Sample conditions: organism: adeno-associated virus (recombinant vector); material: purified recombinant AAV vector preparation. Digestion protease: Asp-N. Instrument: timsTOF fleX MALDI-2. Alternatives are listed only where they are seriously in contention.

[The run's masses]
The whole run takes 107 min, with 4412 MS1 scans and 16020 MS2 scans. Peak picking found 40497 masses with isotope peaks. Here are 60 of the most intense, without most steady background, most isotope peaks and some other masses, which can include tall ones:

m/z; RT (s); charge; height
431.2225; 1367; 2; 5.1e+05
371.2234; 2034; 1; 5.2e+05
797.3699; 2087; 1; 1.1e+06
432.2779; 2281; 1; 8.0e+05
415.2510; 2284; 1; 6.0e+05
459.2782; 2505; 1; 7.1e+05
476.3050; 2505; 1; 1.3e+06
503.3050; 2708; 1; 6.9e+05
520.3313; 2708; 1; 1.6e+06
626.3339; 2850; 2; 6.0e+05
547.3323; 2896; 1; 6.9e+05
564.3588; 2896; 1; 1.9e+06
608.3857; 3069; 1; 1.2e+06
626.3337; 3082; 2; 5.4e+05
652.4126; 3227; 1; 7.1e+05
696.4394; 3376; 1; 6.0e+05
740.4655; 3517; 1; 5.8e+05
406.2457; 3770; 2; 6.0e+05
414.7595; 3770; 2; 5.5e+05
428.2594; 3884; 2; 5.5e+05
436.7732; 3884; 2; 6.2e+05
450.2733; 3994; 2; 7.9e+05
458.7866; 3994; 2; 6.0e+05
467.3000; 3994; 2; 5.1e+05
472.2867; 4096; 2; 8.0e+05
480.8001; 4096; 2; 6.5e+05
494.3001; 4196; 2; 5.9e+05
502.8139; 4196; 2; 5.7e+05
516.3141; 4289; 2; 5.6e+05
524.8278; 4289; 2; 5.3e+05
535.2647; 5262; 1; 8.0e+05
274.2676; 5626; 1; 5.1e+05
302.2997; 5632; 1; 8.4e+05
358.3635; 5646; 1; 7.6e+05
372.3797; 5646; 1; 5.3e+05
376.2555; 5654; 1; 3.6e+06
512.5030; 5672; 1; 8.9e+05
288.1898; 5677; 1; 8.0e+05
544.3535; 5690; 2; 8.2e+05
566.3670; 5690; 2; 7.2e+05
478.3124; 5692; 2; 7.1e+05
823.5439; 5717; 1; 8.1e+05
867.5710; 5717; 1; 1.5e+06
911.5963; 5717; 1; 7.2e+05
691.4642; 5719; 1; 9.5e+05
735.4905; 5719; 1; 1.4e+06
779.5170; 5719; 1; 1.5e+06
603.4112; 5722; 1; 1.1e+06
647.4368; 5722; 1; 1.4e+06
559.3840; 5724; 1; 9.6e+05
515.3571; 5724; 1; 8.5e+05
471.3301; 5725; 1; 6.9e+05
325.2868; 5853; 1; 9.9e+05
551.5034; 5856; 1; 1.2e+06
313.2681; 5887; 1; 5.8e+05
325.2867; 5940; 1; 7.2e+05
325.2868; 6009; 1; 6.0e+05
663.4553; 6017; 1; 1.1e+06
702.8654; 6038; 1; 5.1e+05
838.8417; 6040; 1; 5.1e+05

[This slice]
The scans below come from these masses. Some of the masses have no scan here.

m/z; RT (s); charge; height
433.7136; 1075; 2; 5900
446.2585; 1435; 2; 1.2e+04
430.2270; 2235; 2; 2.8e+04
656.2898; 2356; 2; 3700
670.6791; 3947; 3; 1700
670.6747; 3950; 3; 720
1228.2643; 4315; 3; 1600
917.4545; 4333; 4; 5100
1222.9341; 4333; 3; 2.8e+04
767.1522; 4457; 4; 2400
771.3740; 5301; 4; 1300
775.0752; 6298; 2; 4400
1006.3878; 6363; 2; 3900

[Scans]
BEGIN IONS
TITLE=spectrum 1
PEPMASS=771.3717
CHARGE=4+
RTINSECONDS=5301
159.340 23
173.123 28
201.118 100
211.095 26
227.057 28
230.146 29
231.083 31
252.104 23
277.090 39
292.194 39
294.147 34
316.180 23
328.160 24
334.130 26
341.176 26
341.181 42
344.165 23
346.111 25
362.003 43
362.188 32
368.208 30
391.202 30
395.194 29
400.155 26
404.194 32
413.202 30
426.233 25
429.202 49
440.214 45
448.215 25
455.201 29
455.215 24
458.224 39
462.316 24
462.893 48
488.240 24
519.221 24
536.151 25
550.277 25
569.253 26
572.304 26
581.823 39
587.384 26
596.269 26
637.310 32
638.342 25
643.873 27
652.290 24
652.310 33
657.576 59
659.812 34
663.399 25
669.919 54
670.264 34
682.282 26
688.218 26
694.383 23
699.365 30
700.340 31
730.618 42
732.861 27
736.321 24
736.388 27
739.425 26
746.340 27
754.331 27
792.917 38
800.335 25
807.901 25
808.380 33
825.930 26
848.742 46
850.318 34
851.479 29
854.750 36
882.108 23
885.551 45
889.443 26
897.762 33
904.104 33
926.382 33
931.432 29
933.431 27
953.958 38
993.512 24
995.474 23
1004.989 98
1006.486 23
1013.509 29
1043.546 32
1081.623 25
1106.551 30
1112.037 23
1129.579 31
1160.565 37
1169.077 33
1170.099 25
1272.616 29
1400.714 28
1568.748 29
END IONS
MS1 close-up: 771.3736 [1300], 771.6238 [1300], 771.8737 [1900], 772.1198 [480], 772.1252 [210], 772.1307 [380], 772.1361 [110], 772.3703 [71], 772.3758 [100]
Fragment ions: 294.147 y2, 550.277 y13³⁺, 569.253 b5-CH4SO, 732.861 y11²⁺, 746.340 b6, 754.331 y6-CH4SO, 800.335 y6-H2O, 889.443 y14²⁺, 953.958 y15²⁺, 995.474 y16-H2O²⁺, 1160.565 y19-NH3²⁺, 1169.077 y19²⁺, 1400.714 y11-CH4SO
Ranked matches:
#1 DLEM[+15.9949]QIESLTEELAYLKKNHEEEM[+15.9949]K, fairly confident

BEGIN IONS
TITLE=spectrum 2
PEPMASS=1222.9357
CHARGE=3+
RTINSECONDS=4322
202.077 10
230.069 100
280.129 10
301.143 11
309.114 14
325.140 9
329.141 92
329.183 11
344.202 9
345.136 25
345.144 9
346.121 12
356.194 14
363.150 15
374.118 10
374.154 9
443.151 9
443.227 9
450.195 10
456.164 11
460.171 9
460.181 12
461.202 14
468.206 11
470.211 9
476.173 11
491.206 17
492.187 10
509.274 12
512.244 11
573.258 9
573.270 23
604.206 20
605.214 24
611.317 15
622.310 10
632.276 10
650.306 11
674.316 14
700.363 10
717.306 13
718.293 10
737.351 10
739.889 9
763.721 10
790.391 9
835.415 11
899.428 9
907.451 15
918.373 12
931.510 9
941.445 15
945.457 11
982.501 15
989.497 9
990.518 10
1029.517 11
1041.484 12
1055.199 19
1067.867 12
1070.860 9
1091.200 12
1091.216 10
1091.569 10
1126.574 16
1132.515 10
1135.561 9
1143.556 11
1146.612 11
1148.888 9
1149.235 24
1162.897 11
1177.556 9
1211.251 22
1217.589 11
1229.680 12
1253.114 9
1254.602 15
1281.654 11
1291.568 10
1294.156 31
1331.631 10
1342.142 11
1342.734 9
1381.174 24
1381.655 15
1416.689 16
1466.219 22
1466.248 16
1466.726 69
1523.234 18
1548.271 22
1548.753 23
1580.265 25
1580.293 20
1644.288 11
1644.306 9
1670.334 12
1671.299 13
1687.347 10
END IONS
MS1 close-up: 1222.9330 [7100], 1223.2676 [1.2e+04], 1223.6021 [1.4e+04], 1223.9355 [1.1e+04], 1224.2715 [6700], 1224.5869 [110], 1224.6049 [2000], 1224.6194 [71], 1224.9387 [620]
Fragment ions: 329.141 b3, 329.183 LQS internal, 344.202 VMI internal, 346.121 TDE internal, 356.194 NLQ internal, 363.150 y4-H2O, 374.118 DEE internal, 443.151 b4-NH3, 460.181 b4, 461.202 MITD internal, 491.206 y5-H2O, 492.187 y5-NH3, 573.270 b5, 622.310 y6, 674.316 b6, 835.415 y8, 918.373 b8, 941.445 b17-H2O²⁺, 982.501 y19²⁺, 1331.631 b24²⁺, 1381.174 b25²⁺, 1416.689 b26²⁺, 1466.219 b27²⁺, 1466.726 b27²⁺ iso1, 1523.234 b28²⁺, 1687.347 b31²⁺
Ranked matches:
#1 DNVMITDEEEIKATNPVATERFGTVAVNLQSSST, fairly confident

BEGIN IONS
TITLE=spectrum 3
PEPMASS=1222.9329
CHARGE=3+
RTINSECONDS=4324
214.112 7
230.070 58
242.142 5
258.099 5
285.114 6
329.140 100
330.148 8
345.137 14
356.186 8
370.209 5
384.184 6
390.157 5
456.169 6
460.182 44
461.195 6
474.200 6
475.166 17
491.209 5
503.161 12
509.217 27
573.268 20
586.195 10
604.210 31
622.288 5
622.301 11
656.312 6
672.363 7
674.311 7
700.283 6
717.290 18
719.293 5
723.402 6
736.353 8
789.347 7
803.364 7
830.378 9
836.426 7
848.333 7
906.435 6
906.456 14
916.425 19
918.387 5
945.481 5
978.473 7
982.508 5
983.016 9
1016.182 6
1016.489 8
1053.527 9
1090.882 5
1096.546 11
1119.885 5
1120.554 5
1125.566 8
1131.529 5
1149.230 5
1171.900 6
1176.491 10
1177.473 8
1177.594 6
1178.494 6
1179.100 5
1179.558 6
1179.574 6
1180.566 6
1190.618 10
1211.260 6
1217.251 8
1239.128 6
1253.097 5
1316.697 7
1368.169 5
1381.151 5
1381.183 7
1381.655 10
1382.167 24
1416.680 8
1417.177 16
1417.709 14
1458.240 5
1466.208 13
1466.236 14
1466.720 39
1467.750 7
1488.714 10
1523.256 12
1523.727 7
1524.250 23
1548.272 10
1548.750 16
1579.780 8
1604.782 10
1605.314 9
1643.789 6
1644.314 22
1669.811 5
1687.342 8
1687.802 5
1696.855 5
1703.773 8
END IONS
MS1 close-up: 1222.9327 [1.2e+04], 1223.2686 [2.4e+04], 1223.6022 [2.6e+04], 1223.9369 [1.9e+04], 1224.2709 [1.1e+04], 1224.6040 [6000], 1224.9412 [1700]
Same precursor as scan 2 and at about the same time. Recurring here: that scan's b8, b25²⁺, b26²⁺, b27²⁺, b28²⁺, b31²⁺, y6 and y19²⁺.
Fragment ions: 329.140 b3, 384.184 ATNP internal, 460.182 b4, 475.166 TDEE internal, 491.209 y5-H2O, 503.161 DEEE internal, 509.217 y5, 573.268 b5, 622.301 y6, 656.312 b6-H2O, 674.311 b6, 736.353 y7, 789.347 b7, 906.456 y9, 918.387 b8, 982.508 y19²⁺, 983.016 y19²⁺ iso1, 1125.566 y22²⁺, 1176.491 b10, 1217.251 precursor-NH3³⁺, 1381.183 b25²⁺, 1416.680 b26²⁺, 1417.177 b26²⁺ iso1, 1466.236 b27²⁺, 1488.714 b13, 1523.256 b28²⁺, 1579.780 b29²⁺, 1643.789 b30²⁺, 1669.811 y31²⁺, 1687.342 b31²⁺, 1696.855 y16, 1703.773 b15
Ranked matches:
#1 DNVMITDEEEIKATNPVATERFGTVAVNLQSSST, confident

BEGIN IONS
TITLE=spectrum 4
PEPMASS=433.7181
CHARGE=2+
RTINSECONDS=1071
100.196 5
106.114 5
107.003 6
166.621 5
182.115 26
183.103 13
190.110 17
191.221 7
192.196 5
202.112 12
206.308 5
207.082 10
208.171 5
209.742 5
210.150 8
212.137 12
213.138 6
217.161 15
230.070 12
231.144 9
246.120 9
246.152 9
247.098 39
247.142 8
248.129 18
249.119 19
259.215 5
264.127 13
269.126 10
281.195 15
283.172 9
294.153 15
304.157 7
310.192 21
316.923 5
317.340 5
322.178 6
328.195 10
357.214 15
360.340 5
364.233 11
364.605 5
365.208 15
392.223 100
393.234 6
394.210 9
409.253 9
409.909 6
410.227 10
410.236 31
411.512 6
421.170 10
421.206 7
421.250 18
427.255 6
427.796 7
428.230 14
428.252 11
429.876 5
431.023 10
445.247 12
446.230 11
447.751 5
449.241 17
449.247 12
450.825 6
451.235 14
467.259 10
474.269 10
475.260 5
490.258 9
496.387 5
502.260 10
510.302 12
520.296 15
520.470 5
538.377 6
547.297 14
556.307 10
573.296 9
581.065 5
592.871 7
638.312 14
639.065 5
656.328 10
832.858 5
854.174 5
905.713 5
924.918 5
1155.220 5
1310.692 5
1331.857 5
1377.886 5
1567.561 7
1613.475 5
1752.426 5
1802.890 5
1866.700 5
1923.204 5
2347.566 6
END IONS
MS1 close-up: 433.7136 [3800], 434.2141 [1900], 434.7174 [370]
Fragment ions: 357.214 b3, 410.236 b4-H2O, 421.170 y3-H2O, 428.252 b4, 556.307 b5, 638.312 y5
Ranked matches:
#1 EVKAQYE, tentative

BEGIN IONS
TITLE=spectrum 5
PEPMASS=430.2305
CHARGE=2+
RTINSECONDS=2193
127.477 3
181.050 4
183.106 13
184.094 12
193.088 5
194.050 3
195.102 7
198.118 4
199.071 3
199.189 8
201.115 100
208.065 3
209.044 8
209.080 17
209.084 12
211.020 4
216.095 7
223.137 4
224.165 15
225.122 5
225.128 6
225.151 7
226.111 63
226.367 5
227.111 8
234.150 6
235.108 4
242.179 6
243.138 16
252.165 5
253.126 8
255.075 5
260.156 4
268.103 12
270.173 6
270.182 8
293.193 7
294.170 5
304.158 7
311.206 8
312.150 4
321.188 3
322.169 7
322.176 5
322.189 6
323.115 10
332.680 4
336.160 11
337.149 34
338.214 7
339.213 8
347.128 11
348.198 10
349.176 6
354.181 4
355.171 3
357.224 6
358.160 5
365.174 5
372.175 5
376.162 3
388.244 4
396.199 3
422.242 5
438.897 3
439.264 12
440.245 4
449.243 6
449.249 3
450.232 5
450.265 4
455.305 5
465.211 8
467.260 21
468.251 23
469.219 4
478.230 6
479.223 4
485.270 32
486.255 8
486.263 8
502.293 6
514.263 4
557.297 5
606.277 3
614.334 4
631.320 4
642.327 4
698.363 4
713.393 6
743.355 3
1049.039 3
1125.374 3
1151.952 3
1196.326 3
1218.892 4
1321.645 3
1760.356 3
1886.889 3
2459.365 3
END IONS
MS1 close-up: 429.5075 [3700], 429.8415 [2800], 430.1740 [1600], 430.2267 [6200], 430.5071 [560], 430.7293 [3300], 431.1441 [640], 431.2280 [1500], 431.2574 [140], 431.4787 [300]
Fragment ions: none made
Ranked matches: no peptide assigned

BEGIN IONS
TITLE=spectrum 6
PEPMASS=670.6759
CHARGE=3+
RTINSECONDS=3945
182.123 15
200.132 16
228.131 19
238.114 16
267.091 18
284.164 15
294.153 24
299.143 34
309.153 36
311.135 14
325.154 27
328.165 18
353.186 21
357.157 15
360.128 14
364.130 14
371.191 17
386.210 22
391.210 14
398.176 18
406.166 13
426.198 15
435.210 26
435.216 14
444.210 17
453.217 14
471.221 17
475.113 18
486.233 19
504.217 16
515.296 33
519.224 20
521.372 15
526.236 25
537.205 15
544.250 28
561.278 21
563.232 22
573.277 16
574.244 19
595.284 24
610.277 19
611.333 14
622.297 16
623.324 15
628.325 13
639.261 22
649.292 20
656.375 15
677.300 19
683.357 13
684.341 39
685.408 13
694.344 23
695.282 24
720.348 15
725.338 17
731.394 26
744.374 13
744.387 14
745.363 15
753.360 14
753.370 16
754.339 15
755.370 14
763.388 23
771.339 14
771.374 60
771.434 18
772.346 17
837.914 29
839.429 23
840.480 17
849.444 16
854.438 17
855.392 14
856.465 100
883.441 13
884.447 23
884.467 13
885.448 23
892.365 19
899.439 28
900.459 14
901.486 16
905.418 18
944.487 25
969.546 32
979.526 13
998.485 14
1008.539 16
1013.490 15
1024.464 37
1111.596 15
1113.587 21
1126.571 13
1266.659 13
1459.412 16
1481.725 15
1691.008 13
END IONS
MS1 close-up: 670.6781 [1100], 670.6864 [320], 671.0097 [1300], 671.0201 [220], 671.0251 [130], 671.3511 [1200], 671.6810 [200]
Fragment ions: 228.131 b2, 325.154 b3-NH3, 353.186 y3-H2O, 573.277 y5, 611.333 y12-H2O²⁺, 684.341 b6, 745.363 y7, 753.360 b7-H2O, 754.339 b7-NH3, 771.374 b7, 856.465 a8, 883.441 y17-NH3²⁺, 884.467 b8, 899.439 y9, 979.526 b9-H2O, 1013.490 y10, 1111.596 b10, 1126.571 y11
Ranked matches:
#1 NLNGRESIINPGTAMASHK, fairly confident

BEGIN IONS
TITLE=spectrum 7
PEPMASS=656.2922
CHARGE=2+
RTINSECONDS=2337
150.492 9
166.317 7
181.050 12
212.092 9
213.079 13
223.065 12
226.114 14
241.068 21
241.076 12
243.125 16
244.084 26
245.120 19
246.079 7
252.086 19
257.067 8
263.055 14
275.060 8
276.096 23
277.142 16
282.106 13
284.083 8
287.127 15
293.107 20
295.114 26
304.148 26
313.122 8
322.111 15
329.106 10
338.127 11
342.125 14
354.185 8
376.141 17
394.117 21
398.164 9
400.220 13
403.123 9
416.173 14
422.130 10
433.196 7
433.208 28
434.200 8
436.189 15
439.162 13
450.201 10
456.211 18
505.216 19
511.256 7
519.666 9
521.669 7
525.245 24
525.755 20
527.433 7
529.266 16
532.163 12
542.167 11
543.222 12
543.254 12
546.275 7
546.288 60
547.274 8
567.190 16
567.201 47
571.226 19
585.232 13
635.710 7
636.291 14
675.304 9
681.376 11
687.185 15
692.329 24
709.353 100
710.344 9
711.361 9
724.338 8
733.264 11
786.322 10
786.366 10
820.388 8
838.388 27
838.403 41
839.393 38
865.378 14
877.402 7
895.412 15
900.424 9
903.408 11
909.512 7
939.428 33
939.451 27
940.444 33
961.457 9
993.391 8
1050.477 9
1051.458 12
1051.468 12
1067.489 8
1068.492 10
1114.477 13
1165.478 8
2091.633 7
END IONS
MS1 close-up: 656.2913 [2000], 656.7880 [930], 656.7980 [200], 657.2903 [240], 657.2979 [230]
Fragment ions: 416.173 y3-NH3, 433.208 y3, 525.245 y8-H2O²⁺, 529.266 y4-NH3, 546.288 y4, 692.329 y5-NH3, 709.353 y5, 820.388 y6-H2O, 838.388 y6, 939.451 y7, 1050.477 y8-NH3, 1067.489 y8, 1068.492 y8 iso1, 1165.478 y9-NH3
Ranked matches:
#1 EDQTEYLEER, fairly confident

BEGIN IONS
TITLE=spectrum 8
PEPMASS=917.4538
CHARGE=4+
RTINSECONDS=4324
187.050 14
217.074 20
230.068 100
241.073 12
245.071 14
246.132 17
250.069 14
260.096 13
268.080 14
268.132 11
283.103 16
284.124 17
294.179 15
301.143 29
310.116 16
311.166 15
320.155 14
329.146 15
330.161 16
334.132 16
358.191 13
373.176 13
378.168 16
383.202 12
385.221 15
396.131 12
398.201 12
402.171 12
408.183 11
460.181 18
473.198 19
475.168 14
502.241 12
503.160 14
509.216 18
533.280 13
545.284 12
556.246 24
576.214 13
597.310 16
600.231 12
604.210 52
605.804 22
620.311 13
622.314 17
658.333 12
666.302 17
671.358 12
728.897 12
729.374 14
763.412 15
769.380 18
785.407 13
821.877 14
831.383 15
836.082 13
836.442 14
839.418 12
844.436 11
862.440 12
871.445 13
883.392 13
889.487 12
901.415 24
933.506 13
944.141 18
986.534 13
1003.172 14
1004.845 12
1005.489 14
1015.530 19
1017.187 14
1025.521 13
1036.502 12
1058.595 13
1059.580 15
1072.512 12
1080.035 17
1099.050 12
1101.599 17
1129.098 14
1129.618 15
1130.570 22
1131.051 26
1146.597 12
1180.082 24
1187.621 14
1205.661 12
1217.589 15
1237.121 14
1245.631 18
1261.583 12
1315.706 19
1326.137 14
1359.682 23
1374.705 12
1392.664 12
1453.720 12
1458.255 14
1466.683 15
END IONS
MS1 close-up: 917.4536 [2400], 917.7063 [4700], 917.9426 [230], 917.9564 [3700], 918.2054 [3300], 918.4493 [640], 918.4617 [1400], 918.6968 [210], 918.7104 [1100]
The same neutral mass as scan 2, in a different charge state and at about the same time. Recurring here: that scan's b3, b4 and y6.
Fragment ions: 329.146 b3, 460.181 b4, 509.216 y5, 556.246 b5-NH3, 622.314 y6, 1036.502 b19²⁺, 1146.597 y32³⁺
Ranked matches:
#1 DNVMITDEEEIKATNPVATERFGTVAVNLQSSST, tentative

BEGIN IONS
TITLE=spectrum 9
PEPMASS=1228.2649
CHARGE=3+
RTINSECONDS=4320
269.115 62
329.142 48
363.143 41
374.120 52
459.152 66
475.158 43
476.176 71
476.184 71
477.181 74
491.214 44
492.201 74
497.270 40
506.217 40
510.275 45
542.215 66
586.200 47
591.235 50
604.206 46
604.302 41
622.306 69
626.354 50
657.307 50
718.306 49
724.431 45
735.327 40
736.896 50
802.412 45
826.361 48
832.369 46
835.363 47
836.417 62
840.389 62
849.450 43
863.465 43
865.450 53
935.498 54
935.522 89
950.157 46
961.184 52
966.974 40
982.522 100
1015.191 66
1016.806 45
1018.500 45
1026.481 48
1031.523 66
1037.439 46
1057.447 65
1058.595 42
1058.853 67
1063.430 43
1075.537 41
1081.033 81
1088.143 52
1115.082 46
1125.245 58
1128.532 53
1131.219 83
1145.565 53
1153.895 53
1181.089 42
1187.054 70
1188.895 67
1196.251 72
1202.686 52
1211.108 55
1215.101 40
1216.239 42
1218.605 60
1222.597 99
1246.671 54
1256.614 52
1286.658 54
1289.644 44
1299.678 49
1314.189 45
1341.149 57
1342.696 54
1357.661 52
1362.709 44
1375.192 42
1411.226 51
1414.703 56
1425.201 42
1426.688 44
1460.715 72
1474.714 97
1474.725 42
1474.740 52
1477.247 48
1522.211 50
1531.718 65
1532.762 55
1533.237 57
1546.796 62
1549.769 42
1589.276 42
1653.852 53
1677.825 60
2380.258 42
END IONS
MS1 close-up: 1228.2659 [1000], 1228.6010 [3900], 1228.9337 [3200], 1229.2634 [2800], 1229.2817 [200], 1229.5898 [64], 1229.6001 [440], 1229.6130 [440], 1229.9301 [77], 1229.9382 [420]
Compared with scan 2, this peptide measures about 15.99 Da heavier. The peaks in common include that scan's b3, y6 and y19²⁺.
Fragment ions: 329.142 b3, 459.152 b4-NH3, 476.184 b4, 491.214 y5-H2O, 492.201 y5-NH3, 604.302 y6-H2O, 622.306 y6, 982.522 y19²⁺, 1063.430 b9, 1081.033 y21-H2O²⁺, 1145.565 y12-H2O, 1181.089 y23-NH3²⁺, 1187.054 b21²⁺, 1222.597 precursor-NH3³⁺, 1375.192 y26²⁺, 1522.211 b28-H2O²⁺, 1677.825 y31²⁺
Ranked matches:
#1 DNVM[+15.9949]ITDEEEIKATNPVATERFGTVAVNLQSSST, tentative

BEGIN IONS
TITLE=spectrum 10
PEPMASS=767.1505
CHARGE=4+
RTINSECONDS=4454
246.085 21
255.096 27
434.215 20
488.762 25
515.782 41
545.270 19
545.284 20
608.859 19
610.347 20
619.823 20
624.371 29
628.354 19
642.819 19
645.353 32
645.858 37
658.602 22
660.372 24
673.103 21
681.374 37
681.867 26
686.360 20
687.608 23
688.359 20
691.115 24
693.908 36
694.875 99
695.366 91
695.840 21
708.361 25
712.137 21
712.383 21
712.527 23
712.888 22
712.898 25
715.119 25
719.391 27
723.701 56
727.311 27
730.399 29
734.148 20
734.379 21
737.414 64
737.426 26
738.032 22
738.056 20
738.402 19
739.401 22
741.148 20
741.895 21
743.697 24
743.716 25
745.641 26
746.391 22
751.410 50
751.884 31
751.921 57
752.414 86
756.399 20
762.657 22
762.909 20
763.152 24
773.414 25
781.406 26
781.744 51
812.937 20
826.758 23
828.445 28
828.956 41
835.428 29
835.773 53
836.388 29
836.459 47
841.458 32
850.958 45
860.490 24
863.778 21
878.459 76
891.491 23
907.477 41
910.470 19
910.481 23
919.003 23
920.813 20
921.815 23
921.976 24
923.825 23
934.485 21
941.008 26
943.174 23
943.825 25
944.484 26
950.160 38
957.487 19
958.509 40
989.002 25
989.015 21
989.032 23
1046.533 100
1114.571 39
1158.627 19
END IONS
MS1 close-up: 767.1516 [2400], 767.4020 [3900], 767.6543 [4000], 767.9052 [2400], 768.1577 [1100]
Fragment ions: 515.782 b9²⁺, 545.284 y9²⁺, 686.360 b12-NH3²⁺, 694.875 b12²⁺, 708.361 y6-NH3, 734.379 y12²⁺, 751.410 b13²⁺, 756.399 b7-NH3, 762.657 precursor-H2O⁴⁺, 762.909 precursor-NH3⁴⁺, 773.414 b7, 835.428 b21³⁺, 841.458 b15-H2O²⁺, 920.813 b23³⁺, 958.509 b24³⁺, 989.015 b17²⁺, 1114.571 b19²⁺
Ranked matches:
#1 DRVITTSTRTWALPTYNNHLYKQISS, leaning

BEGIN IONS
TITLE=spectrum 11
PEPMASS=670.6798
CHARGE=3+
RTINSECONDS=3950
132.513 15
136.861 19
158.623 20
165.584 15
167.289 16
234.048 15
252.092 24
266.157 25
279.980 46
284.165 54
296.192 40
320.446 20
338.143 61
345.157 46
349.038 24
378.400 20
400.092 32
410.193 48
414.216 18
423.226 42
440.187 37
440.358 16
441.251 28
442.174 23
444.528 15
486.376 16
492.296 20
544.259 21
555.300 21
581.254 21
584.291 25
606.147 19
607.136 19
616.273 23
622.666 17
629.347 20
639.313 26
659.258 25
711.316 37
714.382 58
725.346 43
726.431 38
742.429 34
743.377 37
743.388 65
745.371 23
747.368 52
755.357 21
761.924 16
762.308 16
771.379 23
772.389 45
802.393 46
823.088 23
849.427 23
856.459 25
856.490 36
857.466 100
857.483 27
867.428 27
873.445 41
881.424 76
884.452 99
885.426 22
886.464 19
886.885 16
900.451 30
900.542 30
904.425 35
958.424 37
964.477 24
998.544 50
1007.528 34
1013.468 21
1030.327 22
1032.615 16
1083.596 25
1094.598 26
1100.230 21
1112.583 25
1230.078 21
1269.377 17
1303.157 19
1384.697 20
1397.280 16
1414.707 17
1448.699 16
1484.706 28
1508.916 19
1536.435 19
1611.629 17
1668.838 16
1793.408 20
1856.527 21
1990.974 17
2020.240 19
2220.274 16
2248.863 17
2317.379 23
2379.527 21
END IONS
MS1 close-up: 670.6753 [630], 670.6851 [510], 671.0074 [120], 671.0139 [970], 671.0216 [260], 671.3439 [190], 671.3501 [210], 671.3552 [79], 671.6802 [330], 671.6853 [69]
The same precursor as scan 6 and at about the same time. Shared peaks include that scan's b7, b8, y7 and y10.
Fragment ions: 555.300 b5, 743.377 a7, 745.371 y7, 771.379 b7, 802.393 y8, 856.459 a8, 867.428 b8-NH3, 881.424 y9-H2O, 884.452 b8, 1013.468 y10, 1668.838 y16
Ranked matches:
#1 NLNGRESIINPGTAMASHK, leaning

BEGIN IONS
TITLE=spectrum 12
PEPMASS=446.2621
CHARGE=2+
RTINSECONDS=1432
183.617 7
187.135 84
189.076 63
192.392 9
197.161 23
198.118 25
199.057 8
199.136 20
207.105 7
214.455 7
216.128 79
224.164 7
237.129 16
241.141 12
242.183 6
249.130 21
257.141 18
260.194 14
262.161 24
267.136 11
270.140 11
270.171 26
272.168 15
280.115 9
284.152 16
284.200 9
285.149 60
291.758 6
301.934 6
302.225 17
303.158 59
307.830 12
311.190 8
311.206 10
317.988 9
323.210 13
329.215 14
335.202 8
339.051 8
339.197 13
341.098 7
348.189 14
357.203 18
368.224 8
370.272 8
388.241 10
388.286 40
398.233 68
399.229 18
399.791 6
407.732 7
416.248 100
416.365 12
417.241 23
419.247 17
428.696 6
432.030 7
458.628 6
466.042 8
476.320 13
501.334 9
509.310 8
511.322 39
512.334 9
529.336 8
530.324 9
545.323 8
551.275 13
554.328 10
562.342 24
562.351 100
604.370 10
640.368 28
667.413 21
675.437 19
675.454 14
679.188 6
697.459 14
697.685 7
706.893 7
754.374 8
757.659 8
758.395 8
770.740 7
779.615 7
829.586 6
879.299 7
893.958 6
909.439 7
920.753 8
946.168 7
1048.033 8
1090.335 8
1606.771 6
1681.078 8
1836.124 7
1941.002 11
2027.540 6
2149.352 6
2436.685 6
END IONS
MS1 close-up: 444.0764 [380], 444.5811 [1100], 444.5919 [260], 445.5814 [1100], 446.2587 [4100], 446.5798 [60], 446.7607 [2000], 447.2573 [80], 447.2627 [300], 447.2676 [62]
Fragment ions: none made
Ranked matches: unidentified

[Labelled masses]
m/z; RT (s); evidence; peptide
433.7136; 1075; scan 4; EVKAQYE (only a guess)
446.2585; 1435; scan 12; unknown
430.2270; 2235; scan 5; unknown
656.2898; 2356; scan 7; EDQTEYLEER
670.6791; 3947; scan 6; NLNGRESIINPGTAMASHK
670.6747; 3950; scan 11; NLNGRESIINPGTAMASHK (uncertain)
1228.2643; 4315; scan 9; DNVM[+15.9949]ITDEEEIKATNPVATERFGTVAVNLQSSST (uncertain)
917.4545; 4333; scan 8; DNVMITDEEEIKATNPVATERFGTVAVNLQSSST (uncertain)
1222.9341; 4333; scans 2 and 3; DNVMITDEEEIKATNPVATERFGTVAVNLQSSST
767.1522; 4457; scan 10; DRVITTSTRTWALPTYNNHLYKQISS (uncertain)
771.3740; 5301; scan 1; DLEM[+15.9949]QIESLTEELAYLKKNHEEEM[+15.9949]K
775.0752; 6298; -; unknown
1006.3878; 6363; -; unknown